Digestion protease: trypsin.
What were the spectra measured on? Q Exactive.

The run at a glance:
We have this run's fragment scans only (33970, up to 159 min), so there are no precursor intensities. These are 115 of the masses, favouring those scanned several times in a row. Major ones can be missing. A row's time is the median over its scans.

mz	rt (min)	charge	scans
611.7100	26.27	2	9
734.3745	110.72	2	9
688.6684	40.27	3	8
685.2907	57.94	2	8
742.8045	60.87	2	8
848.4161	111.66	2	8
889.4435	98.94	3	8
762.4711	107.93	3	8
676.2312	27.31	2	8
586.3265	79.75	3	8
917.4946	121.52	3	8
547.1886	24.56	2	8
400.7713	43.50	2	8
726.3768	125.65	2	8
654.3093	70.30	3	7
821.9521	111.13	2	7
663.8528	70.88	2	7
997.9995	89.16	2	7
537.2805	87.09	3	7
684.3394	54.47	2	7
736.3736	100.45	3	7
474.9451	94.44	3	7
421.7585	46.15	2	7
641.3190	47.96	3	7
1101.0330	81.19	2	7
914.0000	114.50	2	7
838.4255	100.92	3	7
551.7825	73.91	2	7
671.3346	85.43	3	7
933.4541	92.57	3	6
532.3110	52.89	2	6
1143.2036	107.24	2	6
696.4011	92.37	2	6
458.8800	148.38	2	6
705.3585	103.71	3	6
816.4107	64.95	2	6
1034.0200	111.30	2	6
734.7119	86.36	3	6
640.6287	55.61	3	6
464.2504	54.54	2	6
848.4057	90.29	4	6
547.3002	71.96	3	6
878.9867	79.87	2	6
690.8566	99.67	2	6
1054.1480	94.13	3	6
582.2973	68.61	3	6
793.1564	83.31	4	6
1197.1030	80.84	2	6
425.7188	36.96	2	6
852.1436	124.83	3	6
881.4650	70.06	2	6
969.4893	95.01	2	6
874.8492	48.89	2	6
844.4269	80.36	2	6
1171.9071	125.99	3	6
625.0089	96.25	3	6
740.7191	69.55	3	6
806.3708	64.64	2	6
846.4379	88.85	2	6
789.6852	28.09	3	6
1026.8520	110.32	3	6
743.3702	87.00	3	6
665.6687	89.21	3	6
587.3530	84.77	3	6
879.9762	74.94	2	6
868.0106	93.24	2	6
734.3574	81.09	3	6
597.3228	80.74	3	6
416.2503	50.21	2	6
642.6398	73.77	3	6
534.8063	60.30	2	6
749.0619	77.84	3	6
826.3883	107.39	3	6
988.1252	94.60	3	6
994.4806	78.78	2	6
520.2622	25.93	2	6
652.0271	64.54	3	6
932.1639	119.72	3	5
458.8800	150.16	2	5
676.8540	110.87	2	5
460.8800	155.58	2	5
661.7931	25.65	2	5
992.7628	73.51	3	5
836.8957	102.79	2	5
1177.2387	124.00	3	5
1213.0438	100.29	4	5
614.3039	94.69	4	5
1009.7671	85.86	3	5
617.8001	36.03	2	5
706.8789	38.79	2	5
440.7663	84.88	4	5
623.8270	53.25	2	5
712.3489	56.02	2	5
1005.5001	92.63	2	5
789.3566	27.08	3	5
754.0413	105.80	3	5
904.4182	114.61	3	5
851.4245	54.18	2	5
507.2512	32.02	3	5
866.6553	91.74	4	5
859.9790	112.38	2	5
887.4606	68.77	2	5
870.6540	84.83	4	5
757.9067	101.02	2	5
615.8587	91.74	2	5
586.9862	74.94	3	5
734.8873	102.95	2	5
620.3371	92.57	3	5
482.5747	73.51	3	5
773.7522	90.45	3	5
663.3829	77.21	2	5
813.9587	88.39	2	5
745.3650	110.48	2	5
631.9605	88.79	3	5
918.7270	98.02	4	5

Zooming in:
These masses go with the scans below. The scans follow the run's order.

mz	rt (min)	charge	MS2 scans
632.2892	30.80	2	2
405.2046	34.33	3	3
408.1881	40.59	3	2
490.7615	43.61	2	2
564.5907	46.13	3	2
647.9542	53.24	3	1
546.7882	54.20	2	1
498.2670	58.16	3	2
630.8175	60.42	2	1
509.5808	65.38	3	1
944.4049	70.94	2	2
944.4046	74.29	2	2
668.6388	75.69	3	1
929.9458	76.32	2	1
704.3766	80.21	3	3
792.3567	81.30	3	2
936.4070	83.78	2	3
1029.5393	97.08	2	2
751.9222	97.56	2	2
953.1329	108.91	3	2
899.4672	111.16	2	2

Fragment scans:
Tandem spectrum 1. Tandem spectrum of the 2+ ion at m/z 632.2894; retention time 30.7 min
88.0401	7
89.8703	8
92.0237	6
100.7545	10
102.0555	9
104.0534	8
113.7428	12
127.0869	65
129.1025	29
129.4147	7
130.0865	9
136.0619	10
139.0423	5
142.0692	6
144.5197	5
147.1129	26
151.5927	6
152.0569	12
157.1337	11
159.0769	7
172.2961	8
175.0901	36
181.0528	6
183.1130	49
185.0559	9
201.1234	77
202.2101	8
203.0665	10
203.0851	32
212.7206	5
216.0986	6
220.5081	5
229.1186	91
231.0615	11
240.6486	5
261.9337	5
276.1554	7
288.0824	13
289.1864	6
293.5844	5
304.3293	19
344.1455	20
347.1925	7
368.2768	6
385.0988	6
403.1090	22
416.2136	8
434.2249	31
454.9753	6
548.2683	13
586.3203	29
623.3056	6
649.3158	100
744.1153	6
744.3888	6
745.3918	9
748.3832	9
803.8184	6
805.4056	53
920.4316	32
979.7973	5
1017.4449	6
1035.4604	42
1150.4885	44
Ions assigned:
mz,ion
147.11,y1
276.16,y2
347.19,y3
434.22,y4
548.27,y5
649.32,y6
748.38,y7
805.41,y8
920.43,y9
1035.46,y10
1150.49,y11
229.12,b2
344.15,b3
129.10,y1-H2O
130.09,y1-NH3
416.21,y4-H2O
1017.44,y10-H2O
201.12,a2
159.08,internal-SA
203.07,internal-DD-CO
216.10,internal-TN
231.06,internal-DD
288.08,internal-DDG
403.11,internal-DDDG
88.04,imm(D)
102.06,imm(E)
Plausible peptides:
1. LDDDGVTNSAEK, 99%

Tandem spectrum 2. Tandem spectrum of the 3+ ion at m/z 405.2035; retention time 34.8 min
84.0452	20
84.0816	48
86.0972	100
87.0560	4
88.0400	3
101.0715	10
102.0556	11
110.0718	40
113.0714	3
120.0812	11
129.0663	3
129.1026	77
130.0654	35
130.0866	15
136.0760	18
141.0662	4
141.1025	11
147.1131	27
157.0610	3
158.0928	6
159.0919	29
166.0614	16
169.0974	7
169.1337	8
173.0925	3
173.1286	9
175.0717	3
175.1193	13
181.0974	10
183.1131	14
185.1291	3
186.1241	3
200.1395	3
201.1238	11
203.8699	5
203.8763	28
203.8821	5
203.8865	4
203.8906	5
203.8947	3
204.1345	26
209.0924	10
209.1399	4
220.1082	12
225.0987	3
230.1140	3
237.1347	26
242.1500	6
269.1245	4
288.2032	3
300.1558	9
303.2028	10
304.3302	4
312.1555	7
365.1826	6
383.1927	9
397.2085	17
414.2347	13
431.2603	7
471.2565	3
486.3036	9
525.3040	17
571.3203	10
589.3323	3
Ions assigned:
mz,ion
147.11,y1
204.13,y2
303.20,y3
431.26,y4
589.33,y6
237.13,b2
129.10,y1-H2O
130.09,y1-NH3
186.12,y2-H2O
414.23,y4-NH3
571.32,y6-H2O
209.14,a2
84.05,imm(Q-NH3)
84.08,imm(K-NH3)
88.04,imm(D)
101.07,imm(Q)
110.07,imm(H)
159.09,imm(W)
Plausible peptides:
1. VHSDWGTQVGK, 99%

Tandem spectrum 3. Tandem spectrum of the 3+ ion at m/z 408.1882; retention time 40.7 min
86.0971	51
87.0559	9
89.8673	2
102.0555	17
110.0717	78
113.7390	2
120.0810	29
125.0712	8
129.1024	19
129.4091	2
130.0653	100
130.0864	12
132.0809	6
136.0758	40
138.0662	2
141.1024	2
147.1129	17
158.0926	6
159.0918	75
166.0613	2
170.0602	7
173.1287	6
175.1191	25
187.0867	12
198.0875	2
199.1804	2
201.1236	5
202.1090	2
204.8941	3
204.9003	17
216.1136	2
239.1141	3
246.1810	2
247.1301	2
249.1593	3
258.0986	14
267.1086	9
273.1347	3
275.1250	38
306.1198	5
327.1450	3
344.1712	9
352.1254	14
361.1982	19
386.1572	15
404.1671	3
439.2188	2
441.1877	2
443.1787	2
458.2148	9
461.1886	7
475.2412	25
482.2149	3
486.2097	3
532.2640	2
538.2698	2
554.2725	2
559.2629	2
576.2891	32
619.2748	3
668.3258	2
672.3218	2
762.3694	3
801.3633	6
Ions assigned:
mz,ion
175.12,y1
361.20,y2
475.24,y3
576.29,y4
762.37,y5
275.13,b2
138.07,b2 2+
404.17,b3
461.19,b4
158.09,y1-NH3
344.17,y2-NH3
458.21,y3-NH3
559.26,y4-NH3
386.16,b3-H2O
443.18,b4-H2O
247.13,a2
239.11,internal-HE-CO
267.11,internal-HE
87.06,imm(N)
102.06,imm(E)
110.07,imm(H)
159.09,imm(W)
Plausible peptides:
1. HHEGWTNWR, 99%

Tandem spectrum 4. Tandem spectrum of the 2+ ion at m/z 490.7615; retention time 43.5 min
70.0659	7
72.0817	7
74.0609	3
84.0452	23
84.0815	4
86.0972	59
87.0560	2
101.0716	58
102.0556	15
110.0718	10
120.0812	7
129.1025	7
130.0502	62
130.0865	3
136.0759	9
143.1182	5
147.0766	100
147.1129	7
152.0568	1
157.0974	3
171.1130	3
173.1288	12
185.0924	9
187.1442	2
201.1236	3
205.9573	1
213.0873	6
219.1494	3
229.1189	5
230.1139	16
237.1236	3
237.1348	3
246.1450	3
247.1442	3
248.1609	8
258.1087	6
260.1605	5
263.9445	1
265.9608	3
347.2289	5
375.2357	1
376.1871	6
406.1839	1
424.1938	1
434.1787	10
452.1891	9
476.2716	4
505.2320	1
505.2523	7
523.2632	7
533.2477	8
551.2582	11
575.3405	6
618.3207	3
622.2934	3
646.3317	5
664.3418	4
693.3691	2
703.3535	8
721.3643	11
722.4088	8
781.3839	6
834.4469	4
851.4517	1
Ions assigned:
mz,ion
147.08,y1
260.16,y2
452.19,b4
551.26,b5
664.34,b6
721.36,b7
834.45,b8
130.05,y1-NH3
434.18,b4-H2O
533.25,b5-H2O
646.33,b6-H2O
703.35,b7-H2O
102.06,a1
424.19,a4
523.26,a5
693.37,a7
143.12,internal-IG-CO
171.11,internal-IG
237.13,internal-HV
72.08,imm(V)
84.05,imm(E-H2O)
86.10,imm(L/I)
101.07,imm(Q)
110.07,imm(H)
Plausible peptides:
1. EGQHVIGLQ, 98%

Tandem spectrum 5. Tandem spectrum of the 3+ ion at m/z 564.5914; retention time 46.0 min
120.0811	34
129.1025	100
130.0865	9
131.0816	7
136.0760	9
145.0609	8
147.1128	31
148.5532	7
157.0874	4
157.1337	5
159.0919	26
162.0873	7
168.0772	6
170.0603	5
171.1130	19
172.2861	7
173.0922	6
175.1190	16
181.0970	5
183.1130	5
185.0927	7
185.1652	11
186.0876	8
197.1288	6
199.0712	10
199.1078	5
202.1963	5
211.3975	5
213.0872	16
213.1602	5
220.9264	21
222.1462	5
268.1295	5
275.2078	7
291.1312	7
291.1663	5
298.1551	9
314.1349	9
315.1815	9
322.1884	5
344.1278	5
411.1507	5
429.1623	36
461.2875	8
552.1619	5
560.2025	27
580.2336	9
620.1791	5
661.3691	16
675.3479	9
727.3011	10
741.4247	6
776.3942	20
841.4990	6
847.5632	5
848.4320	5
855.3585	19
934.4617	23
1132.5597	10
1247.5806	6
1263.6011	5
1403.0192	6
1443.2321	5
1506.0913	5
Ions assigned:
mz,ion
147.11,y1
275.21,y2
461.29,y3
661.37,y5
776.39,y6
934.46,y8
1132.56,y10
1247.58,y11
344.13,b3
560.20,b5
129.10,y1-H2O
130.09,y1-NH3
314.13,internal-PDT
429.16,internal-PDTD
159.09,imm(W)
Plausible peptides:
1. MPDTDPTSADAEWKK, 99%

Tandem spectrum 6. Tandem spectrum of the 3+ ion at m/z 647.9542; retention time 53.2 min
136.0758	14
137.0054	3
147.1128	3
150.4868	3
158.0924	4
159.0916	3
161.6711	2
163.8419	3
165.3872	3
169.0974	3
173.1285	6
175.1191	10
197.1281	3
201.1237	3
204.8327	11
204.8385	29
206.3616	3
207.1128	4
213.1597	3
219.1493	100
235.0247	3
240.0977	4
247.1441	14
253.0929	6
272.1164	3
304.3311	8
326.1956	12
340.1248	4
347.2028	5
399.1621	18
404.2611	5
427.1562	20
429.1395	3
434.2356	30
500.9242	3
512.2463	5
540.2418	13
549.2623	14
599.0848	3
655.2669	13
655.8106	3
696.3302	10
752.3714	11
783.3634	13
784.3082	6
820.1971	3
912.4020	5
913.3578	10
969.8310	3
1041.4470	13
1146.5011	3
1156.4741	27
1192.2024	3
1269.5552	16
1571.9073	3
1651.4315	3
Ions assigned:
mz,ion
175.12,y1
347.20,y3
434.24,y4
549.26,y5
696.33,y6
783.36,y7
912.40,y8
1041.45,y9
1156.47,y10
1269.56,y11
247.14,b2
158.09,y1-NH3
219.15,a2
253.09,internal-DH
340.12,internal-SDH
427.16,internal-SSDH
Plausible peptides:
1. FVSSDHLDEESFN(+0.98)STAR, 99%

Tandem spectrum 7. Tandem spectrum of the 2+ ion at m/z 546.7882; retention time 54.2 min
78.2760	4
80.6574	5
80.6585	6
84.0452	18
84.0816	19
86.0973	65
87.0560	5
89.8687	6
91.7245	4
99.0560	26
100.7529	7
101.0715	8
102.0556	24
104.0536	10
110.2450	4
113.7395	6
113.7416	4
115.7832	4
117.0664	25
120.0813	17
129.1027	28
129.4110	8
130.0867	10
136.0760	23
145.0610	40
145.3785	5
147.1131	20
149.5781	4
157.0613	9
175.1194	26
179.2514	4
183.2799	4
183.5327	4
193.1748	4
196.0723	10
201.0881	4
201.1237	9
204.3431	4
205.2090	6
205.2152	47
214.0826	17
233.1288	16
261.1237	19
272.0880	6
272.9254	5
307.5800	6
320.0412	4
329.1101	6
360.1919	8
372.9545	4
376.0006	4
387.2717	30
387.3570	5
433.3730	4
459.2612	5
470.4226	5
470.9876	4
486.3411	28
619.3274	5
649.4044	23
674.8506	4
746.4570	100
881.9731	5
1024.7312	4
Ions assigned:
mz,ion
175.12,y1
387.27,y3
486.34,y4
649.40,y5
746.46,y6
145.06,b2
214.08,b3-H2O
329.11,b4-H2O
117.07,a2
233.13,internal-PY-CO
261.12,internal-PY
360.19,internal-PYV
459.26,internal-PYVV
86.10,imm(L/I)
136.08,imm(Y)
Plausible peptides:
1. GSSDPYVVLR, 99%

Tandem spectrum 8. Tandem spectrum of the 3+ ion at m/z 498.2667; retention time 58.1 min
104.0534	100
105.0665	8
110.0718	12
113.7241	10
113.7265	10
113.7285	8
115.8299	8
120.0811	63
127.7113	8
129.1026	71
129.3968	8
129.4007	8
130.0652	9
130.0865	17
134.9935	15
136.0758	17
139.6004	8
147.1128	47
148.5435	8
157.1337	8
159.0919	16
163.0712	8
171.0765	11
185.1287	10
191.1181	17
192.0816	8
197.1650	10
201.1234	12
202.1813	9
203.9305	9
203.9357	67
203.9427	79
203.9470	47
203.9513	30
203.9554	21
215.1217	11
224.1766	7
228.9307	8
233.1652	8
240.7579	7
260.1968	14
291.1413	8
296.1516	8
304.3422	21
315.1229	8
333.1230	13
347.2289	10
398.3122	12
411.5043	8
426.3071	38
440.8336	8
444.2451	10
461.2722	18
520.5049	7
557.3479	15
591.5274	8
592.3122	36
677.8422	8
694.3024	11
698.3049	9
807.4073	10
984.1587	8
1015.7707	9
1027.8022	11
Ions assigned:
mz,ion
147.11,y1
260.20,y2
347.23,y3
461.27,y4
592.31,y5
807.41,y7
426.31,b4
557.35,b5
129.10,y1-H2O
130.09,y1-NH3
444.25,y4-NH3
224.18,b2-H2O
398.31,a4
333.12,internal-MNS
104.05,imm(M)
Plausible peptides:
1. KLAIMESQMNSLK, 99%

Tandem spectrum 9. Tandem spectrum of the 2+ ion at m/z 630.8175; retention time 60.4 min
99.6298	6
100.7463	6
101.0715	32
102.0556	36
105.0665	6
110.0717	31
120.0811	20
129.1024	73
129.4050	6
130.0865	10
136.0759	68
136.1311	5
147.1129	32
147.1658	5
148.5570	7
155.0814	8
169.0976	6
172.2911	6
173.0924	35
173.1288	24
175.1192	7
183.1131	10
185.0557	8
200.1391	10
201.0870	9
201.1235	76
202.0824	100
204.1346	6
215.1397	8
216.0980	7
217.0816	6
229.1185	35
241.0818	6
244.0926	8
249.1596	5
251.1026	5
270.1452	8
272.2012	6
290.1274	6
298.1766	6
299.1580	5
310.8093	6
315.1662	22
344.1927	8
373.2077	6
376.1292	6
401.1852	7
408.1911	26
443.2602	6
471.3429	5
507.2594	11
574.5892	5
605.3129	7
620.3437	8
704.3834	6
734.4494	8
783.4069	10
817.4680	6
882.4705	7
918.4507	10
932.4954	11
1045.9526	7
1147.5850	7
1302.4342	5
Ions assigned:
mz,ion
147.11,y1
204.13,y2
408.19,y4
507.26,y5
620.34,y6
783.41,y7
202.08,b2
315.17,b3
129.10,y1-H2O
130.09,y1-NH3
344.19,y4-CH4SO
443.26,y5-CH4SO
882.47,y8-CH4SO
185.06,b2-NH3
136.08,imm(Y)
Plausible peptides:
1. SNIYYIVGM(+15.99)GK, 99%

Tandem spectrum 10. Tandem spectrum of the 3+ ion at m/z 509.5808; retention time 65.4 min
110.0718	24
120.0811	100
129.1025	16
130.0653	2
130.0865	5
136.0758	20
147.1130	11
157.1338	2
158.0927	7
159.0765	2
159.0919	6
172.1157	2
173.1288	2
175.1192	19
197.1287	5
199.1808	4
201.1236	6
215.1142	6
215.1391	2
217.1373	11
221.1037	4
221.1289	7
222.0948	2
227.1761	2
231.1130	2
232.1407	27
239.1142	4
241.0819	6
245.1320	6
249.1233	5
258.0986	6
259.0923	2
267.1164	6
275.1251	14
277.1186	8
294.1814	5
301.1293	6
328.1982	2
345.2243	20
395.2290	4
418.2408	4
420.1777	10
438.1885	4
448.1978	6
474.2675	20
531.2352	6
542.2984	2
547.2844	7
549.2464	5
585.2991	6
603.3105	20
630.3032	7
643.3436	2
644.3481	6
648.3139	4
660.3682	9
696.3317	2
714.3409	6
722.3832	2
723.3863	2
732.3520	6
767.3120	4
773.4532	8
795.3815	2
Ions assigned:
mz,ion
175.12,y1
232.14,y2
345.22,y3
474.27,y4
603.31,y5
732.35,y6
448.20,b3
549.25,b4
275.13,b4 2+
648.31,b5
795.38,b6
158.09,y1-NH3
215.11,y2-NH3
328.20,y3-NH3
585.30,y5-H2O
714.34,y6-H2O
531.24,b4-H2O
630.30,b5-H2O
173.13,internal-TV-CO
201.12,internal-TV
221.10,internal-HT-H2O
239.11,internal-HT
241.08,internal-EE-H2O
249.12,internal-FE-CO
259.09,internal-EE
277.12,internal-FE
301.13,internal-YH
110.07,imm(H)
120.08,imm(F)
136.08,imm(Y)
Plausible peptides:
1. FYHTVFEEEIGR, 99%
Apparently also in the isolation window: HHYVDDLTFTFK (3+, m/z 508.25): y1 147.11, y2 294.18, y3 395.23, b3 438.19, y4 542.30, y5 643.34, b6 767.31

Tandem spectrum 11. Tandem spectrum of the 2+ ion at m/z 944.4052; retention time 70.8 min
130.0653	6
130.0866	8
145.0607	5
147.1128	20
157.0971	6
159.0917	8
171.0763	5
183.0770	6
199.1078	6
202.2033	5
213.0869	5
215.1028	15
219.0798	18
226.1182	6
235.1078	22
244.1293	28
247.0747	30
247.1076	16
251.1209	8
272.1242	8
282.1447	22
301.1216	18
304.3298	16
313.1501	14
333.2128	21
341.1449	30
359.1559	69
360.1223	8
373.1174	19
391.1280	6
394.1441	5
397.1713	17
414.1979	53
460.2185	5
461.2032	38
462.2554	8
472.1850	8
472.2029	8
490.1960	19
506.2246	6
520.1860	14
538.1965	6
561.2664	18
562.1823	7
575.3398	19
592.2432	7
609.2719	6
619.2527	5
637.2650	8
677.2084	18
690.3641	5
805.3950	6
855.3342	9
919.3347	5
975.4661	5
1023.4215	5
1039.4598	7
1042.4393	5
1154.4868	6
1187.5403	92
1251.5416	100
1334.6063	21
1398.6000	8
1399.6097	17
Ions assigned:
mz,ion
147.11,y1
333.21,y3
462.26,y4
575.34,y5
690.36,y6
805.40,y7
1039.46,y9
1154.49,y10
1251.54,y11
1398.60,y12
145.06,b2
244.13,b3
359.16,b4
490.20,b5
637.27,b6
130.09,y1-NH3
975.47,y9-CH4SO
1187.54,y11-CH4SO
1334.61,y12-CH4SO
226.12,b3-H2O
341.14,b4-H2O
472.19,b5-H2O
619.25,b6-H2O
609.27,a6
272.12,internal-GVD
360.12,internal-PDM(+15.99)
394.14,internal-DMF
562.18,internal-PDM(+15.99)SD
677.21,internal-PDM(+15.99)SDD
Plausible peptides:
1. SGVDMFPDM(+15.99)SDDLESVK, 99%

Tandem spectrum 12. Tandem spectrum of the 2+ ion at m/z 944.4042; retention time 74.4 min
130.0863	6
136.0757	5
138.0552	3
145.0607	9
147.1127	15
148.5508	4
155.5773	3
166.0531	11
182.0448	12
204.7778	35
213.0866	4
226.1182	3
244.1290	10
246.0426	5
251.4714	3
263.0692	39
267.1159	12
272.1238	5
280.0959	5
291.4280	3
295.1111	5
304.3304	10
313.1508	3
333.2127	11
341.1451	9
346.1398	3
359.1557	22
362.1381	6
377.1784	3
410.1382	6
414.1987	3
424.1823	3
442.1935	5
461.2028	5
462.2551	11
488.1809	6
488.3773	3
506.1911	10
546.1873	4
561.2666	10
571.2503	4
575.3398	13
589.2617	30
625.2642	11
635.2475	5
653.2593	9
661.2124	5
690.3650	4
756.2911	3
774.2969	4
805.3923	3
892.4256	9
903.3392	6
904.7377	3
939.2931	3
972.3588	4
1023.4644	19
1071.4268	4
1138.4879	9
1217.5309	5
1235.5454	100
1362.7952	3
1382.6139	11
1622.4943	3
The same precursor as scan 11, but 4 min later. A modification may sit on another residue here, which would move the fragments between the two sites. The peaks in common include that scan's b3, b4, y1, y3, y4, y5, y6 and y7.
Ions assigned:
mz,ion
147.11,y1
333.21,y3
462.26,y4
575.34,y5
690.37,y6
805.39,y7
892.43,y8
1023.46,y9
1138.49,y10
1235.55,y11
1382.61,y12
145.06,b2
244.13,b3
359.16,b4
506.19,b5
653.26,b6
130.09,y1-NH3
1217.53,y11-H2O
226.12,b3-H2O
341.15,b4-H2O
442.19,b5-CH4SO
488.18,b5-H2O
589.26,b6-CH4SO
635.25,b6-H2O
625.26,a6
213.09,internal-PD
263.07,internal-DM(+15.99)
267.12,internal-M(+15.99)F-CO
272.12,internal-GVD
295.11,internal-M(+15.99)F
362.14,internal-VDM(+15.99)
410.14,internal-DM(+15.99)F
546.19,internal-PDMSD
661.21,internal-PDMSDD
Plausible peptides:
1. SGVDM(+15.99)FPDMSDDLESVK, 99%

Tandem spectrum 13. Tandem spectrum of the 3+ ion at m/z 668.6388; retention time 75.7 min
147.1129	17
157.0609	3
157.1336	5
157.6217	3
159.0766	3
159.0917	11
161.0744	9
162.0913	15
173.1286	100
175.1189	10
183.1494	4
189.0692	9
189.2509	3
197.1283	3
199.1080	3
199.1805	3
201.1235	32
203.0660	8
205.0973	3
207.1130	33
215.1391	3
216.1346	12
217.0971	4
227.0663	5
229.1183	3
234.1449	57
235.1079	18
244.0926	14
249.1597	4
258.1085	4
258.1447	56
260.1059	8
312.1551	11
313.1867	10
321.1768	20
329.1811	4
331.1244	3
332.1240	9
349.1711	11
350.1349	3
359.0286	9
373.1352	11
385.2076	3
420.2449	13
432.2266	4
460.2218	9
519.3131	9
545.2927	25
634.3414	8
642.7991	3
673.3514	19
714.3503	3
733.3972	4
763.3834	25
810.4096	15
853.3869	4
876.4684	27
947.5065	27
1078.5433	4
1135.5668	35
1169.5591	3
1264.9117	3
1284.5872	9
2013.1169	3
Ions assigned:
mz,ion
147.11,y1
234.14,y2
349.17,y3
545.29,y5
673.35,y7
810.41,y8
1169.56,y11
1284.59,y12
642.80,y12 2+
235.11,b2
350.13,b3
216.13,y2-H2O
217.10,b2-H2O
332.12,b3-H2O
207.11,a2
312.16,internal-PVD
331.12,internal-SDQ
373.14,internal-DQE
Plausible peptides:
1. FSDQEIDDMLHGAPVDSK, 99%

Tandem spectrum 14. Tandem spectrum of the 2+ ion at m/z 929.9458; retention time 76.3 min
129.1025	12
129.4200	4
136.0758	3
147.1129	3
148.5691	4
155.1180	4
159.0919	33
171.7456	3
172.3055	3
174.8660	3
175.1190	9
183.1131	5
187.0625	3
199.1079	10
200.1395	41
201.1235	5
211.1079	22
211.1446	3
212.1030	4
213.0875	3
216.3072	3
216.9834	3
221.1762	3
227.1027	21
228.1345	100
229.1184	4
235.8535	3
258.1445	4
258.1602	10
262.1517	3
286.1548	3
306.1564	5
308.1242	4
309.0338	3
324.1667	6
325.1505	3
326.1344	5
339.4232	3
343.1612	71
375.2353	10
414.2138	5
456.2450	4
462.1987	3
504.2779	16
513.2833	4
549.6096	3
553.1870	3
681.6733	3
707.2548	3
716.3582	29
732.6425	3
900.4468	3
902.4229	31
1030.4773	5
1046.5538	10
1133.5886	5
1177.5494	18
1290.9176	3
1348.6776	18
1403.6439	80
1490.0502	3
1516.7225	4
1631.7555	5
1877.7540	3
Ions assigned:
mz,ion
175.12,y1
262.15,y2
375.24,y3
504.28,y4
716.36,y6
902.42,y8
1030.48,y9
1177.55,y10
1403.64,y12
1516.72,y13
1631.76,y14
228.13,b2
343.16,b3
456.25,b4
211.11,b2-NH3
325.15,b3-H2O
326.13,b3-NH3
200.14,a2
183.11,internal-IS-H2O
199.11,internal-PE-CO
201.12,internal-IS
211.14,internal-LP
213.09,internal-PD
227.10,internal-PE
229.12,internal-LD
462.20,internal-EFQG
Plausible peptides:
1. NLDLPEFQGEPDEISR, 99%

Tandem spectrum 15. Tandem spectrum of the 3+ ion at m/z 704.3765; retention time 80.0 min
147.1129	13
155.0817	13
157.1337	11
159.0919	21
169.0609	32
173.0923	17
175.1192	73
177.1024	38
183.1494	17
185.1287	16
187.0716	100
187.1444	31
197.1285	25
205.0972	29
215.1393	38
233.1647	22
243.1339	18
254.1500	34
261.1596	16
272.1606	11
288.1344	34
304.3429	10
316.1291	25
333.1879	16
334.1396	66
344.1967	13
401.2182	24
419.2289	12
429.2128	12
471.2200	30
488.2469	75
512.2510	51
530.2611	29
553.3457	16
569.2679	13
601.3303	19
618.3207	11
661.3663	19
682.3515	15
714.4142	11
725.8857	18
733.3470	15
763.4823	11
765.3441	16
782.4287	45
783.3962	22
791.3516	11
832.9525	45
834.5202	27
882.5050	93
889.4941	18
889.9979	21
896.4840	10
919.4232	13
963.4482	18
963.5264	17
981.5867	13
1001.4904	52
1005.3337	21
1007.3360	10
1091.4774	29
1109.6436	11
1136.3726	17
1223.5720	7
Ions assigned:
mz,ion
175.12,y1
488.25,y4
601.33,y5
714.41,y6
882.51,y8
725.89,y13 2+
782.43,y14 2+
832.95,y15 2+
889.49,y16 2+
661.37,y18 3+
187.07,b2
334.14,b3
471.22,y4-NH3
169.06,b2-H2O
316.13,b3-H2O
429.21,b4-H2O
530.26,b5-H2O
157.13,internal-AL-CO
177.10,internal-GF-CO
185.13,internal-AL
187.14,internal-LT-CO
197.13,internal-LT-H2O
205.10,internal-GF
215.14,internal-LT
233.16,internal-FL-CO
243.13,internal-IE
261.16,internal-FL
419.23,internal-GFLT
890.00,y16 2+ iso1
Plausible peptides:
1. EGFLTIEAPRDPALLPSQ(+0.98)R, 95%

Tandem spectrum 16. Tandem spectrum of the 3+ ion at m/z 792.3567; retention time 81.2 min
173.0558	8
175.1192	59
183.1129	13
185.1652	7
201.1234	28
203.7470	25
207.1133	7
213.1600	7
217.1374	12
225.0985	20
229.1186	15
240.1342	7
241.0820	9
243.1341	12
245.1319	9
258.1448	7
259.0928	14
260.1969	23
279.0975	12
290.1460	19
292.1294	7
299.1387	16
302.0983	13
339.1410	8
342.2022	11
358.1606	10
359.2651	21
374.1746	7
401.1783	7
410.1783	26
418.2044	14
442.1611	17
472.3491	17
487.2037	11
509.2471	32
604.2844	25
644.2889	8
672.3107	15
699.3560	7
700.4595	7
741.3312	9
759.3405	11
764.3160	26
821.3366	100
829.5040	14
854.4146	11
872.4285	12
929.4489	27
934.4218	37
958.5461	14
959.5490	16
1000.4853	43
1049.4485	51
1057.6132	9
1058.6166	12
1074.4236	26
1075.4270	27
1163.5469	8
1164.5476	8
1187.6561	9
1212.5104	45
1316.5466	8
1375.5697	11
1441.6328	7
Ions assigned:
mz,ion
175.12,y1
290.15,y2
418.20,y3
604.28,y4
764.32,y5
821.34,y6
934.42,y7
1049.45,y8
1212.51,y9
1375.57,y10
225.10,b2
339.14,b3
410.18,b4
509.25,b5
672.31,b6
759.34,b7
872.43,b8
929.45,b9
1000.49,b10
1163.55,b11
1441.63,b13
401.18,y3-NH3
741.33,b7-H2O
854.41,b8-H2O
183.11,internal-SL-H2O
201.12,internal-SL
229.12,internal-DL
240.13,internal-SLG-H2O
258.14,internal-SLG
279.10,internal-YD
292.13,internal-GAY
442.16,internal-YYD
1164.55,b11 iso1
Plausible peptides:
1. SHNAVYSLGAYYDLGC(+57.02)WQDR, 99%

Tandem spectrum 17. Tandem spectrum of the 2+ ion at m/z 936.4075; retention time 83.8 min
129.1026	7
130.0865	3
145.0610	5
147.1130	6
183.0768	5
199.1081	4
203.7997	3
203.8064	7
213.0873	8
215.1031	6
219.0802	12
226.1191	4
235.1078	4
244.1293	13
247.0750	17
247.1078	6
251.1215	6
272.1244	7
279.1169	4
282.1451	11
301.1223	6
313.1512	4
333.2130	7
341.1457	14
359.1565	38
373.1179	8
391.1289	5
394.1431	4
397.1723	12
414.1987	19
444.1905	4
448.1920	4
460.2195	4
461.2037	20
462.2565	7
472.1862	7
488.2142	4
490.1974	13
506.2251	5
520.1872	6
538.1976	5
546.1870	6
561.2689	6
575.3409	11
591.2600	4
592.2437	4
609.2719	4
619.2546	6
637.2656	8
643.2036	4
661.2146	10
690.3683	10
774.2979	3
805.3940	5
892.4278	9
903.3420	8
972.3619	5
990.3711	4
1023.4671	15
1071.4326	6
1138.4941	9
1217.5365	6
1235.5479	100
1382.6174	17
Relative to scan 12, this peptide measures about 15.99 Da lighter. Recurring here: scan 12's y5, y6, y7, y8, y9, y10, y11 and y12. Moved by the same mass: that scan's b5 to 490.20, b6 to 637.27.
Ions assigned:
mz,ion
147.11,y1
333.21,y3
462.26,y4
575.34,y5
690.37,y6
805.39,y7
892.43,y8
1023.47,y9
1138.49,y10
1235.55,y11
1382.62,y12
145.06,b2
244.13,b3
359.16,b4
490.20,b5
637.27,b6
129.10,y1-H2O
130.09,y1-NH3
1217.54,y11-H2O
609.27,y11-H2O 2+
226.12,b3-H2O
341.15,b4-H2O
472.19,b5-H2O
619.25,b6-H2O
213.09,internal-PD
215.10,internal-VD
219.08,internal-MS
247.08,internal-DM
251.12,internal-MF-CO
272.12,internal-GVD
279.12,internal-MF
394.14,internal-DMF
546.19,internal-PDMSD
661.21,internal-PDMSDD
Plausible peptides:
1. SGVDMFPDMSDDLESVK, 99%

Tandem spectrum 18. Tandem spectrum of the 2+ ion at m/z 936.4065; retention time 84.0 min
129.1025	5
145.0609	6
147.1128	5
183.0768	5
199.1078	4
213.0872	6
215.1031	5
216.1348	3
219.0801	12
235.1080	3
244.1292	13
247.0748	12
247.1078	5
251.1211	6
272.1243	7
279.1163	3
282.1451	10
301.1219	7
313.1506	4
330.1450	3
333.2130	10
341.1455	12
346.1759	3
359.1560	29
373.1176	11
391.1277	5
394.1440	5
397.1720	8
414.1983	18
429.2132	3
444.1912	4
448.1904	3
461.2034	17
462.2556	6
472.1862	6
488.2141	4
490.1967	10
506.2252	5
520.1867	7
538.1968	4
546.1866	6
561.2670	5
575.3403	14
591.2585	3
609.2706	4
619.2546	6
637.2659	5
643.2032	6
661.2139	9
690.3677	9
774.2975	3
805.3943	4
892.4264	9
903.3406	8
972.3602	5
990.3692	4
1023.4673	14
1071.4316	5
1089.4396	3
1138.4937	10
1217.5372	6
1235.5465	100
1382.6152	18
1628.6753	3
Same precursor as scan 17 and at about the same time. Recurring here: scan 17's y5, y6, y7, y8, y9, y10, y11 and y12.
Ions assigned:
mz,ion
147.11,y1
333.21,y3
462.26,y4
575.34,y5
690.37,y6
805.39,y7
892.43,y8
1023.47,y9
1138.49,y10
1235.55,y11
1382.62,y12
1628.68,y14
145.06,b2
244.13,b3
359.16,b4
490.20,b5
637.27,b6
129.10,y1-H2O
1217.54,y11-H2O
609.27,y11-H2O 2+
341.15,b4-H2O
472.19,b5-H2O
619.25,b6-H2O
216.13,a3
213.09,internal-PD
215.10,internal-VD
219.08,internal-MS
247.07,internal-DM
251.12,internal-MF-CO
272.12,internal-GVD
279.12,internal-MF
394.14,internal-DMF
546.19,internal-PDMSD
661.21,internal-PDMSDD
Plausible peptides:
1. SGVDMFPDMSDDLESVK, 99%

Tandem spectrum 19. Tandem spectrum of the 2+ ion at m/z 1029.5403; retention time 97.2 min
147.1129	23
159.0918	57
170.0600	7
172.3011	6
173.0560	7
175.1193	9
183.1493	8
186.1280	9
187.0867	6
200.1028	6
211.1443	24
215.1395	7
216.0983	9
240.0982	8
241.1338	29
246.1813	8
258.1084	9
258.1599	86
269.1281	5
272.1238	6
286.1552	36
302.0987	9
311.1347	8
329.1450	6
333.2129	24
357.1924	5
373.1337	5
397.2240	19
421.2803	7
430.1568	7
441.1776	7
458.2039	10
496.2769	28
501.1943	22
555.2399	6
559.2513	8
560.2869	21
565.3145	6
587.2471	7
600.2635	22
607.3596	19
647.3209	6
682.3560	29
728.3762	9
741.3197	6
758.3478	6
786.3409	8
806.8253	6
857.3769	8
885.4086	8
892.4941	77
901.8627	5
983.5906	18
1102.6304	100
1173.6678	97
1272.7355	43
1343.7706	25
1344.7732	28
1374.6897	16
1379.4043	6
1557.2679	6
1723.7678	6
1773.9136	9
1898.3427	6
Ions assigned:
mz,ion
147.11,y1
246.18,y2
333.21,y3
496.28,y4
682.36,y5
892.49,y7
1102.63,y9
1173.67,y10
1272.74,y11
1343.77,y12
286.16,b2
458.20,b4
587.25,b5
786.34,b7
885.41,b8
258.16,a2
559.25,a5
758.35,a7
173.06,internal-GD
183.15,internal-PL-CO
200.10,internal-QA
211.14,internal-PL
240.10,internal-EQ-H2O
258.11,internal-EQ
272.12,internal-VGD
302.10,internal-GDE
311.13,internal-EQA-H2O
329.15,internal-EQA
373.13,internal-DEQ
397.22,internal-PLW
421.28,internal-PLPL
430.16,internal-GDEQ
560.29,internal-PLWY
607.36,internal-PLPLW
647.32,internal-PLWYS
159.09,imm(W)
1344.77,y12 iso1
Plausible peptides:
1. WVGDEQAVAPLPLWYSVK, 99%

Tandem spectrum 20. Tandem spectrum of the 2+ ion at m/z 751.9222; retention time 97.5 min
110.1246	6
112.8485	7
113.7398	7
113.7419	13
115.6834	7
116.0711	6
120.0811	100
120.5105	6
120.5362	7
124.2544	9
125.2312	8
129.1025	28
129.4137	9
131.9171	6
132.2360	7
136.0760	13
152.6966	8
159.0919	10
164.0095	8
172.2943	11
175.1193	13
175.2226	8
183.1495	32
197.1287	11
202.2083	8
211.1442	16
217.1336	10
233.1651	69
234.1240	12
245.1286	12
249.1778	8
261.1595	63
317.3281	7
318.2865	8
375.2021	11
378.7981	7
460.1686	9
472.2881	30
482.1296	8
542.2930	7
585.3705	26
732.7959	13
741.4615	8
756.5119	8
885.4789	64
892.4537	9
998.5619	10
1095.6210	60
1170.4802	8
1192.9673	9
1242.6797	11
Ions assigned:
mz,ion
175.12,y1
472.29,y4
585.37,y5
885.48,y8
998.56,y9
1095.62,y10
1242.68,y11
261.16,b2
233.17,a2
183.15,internal-PL-CO
211.14,internal-PL
217.13,internal-FP-CO
245.13,internal-FP
120.08,imm(F)
Plausible peptides:
1. LFFPLGQDLPISR, 99%

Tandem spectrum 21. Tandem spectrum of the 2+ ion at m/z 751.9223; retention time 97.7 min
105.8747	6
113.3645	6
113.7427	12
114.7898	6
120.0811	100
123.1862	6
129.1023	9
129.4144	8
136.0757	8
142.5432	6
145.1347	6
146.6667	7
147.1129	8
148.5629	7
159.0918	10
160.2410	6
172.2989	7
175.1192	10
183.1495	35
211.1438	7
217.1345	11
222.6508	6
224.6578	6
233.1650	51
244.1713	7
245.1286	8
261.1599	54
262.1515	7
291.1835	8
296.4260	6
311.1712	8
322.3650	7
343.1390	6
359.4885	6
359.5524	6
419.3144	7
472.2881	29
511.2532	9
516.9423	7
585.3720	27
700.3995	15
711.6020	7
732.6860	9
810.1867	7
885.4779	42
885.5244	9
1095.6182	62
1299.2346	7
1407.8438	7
The same precursor as scan 20 and at about the same time. Shared peaks include that scan's b2, y1, y4, y5, y8 and y10.
Ions assigned:
mz,ion
175.12,y1
262.15,y2
472.29,y4
585.37,y5
700.40,y6
885.48,y8
1095.62,y10
261.16,b2
233.17,a2
183.15,internal-PL-CO
211.14,internal-PL
217.13,internal-FP-CO
245.13,internal-FP
511.25,internal-PLGQD
120.08,imm(F)
Plausible peptides:
1. LFFPLGQDLPISR, 99%

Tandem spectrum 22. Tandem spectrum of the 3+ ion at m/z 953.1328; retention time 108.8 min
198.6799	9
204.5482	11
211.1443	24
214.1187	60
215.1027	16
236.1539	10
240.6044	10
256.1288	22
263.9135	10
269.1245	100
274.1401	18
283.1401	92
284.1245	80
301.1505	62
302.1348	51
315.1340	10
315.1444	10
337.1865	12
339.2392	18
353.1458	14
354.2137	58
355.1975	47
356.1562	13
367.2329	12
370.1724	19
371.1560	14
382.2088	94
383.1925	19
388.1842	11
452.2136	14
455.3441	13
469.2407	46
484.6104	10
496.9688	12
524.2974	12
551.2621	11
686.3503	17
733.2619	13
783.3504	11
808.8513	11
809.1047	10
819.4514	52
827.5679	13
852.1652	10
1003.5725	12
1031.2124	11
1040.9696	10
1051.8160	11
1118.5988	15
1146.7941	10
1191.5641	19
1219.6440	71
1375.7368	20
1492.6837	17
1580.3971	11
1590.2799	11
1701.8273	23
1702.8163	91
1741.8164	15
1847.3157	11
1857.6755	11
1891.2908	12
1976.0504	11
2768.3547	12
Ions assigned:
mz,ion
783.35,y7
1191.56,y11
1492.68,y13
1702.82,y15
214.12,b2
301.15,b3
283.14,b3-H2O
284.12,b3-NH3
382.21,b4-H2O
383.19,b4-NH3
469.24,b5-H2O
256.13,internal-SVS-H2O
269.12,internal-PGN
274.14,internal-SVS
356.16,internal-SPGN
388.18,internal-NSVS
Plausible peptides:
1. VNSVSPGNIWTPLWDSLAHTTGN(+0.98)FDK, 45%

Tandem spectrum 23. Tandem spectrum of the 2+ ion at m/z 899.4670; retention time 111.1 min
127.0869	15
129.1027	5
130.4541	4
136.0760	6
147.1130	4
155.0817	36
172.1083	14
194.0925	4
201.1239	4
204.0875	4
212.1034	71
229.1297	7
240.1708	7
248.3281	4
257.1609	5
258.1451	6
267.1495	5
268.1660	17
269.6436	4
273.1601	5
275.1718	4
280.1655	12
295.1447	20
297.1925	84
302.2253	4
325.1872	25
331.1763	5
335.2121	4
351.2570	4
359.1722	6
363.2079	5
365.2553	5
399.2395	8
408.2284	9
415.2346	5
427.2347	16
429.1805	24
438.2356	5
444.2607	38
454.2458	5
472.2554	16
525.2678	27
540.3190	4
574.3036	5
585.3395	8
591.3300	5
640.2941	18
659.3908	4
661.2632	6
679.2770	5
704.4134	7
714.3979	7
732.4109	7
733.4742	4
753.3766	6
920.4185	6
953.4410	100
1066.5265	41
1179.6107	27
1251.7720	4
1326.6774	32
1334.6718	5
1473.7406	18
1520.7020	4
Ions assigned:
mz,ion
147.11,y1
275.17,y2
438.24,y3
525.27,y4
640.29,y5
753.38,y6
953.44,y8
1066.53,y9
1179.61,y10
1326.68,y11
1473.74,y12
155.08,b2
212.10,b3
325.19,b4
472.26,b5
732.41,b7
129.10,y1-H2O
257.16,y2-H2O
258.15,y2-NH3
194.09,b3-H2O
454.25,b5-H2O
714.40,b7-H2O
127.09,a2
297.19,a4
444.26,a5
704.41,a7
267.15,internal-FF-CO
268.17,internal-PGL
295.14,internal-FF
408.23,internal-LFF
415.23,internal-PGLF
427.23,internal-ILPC
429.18,internal-PCID
679.28,internal-PCIDSY
136.08,imm(Y)
Plausible peptides:
1. GPGLFFILPCIDSYQK, 99%

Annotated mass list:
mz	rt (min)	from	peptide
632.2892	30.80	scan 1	LDDDGVTNSAEK
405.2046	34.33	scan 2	VHSDWGTQVGK
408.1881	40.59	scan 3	HHEGWTNWR
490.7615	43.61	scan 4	EGQHVIGLQ
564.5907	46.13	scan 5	MPDTDPTSADAEWKK
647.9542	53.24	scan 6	FVSSDHLDEESFN(+0.98)STAR
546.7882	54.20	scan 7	GSSDPYVVLR
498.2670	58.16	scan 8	KLAIMESQMNSLK
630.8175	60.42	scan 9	SNIYYIVGM(+15.99)GK
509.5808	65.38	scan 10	FYHTVFEEEIGR
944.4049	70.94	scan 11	SGVDMFPDM(+15.99)SDDLESVK
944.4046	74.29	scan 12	SGVDM(+15.99)FPDMSDDLESVK
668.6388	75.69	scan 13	FSDQEIDDMLHGAPVDSK
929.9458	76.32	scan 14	NLDLPEFQGEPDEISR
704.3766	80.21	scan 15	EGFLTIEAPRDPALLPSQ(+0.98)R
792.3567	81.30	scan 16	SHNAVYSLGAYYDLGC(+57.02)WQDR
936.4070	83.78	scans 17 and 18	SGVDMFPDMSDDLESVK
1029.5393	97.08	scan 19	WVGDEQAVAPLPLWYSVK
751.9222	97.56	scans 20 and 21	LFFPLGQDLPISR
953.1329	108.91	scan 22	VNSVSPGNIWTPLWDSLAHTTGN(+0.98)FDK (only a guess)
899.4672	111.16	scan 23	GPGLFFILPCIDSYQK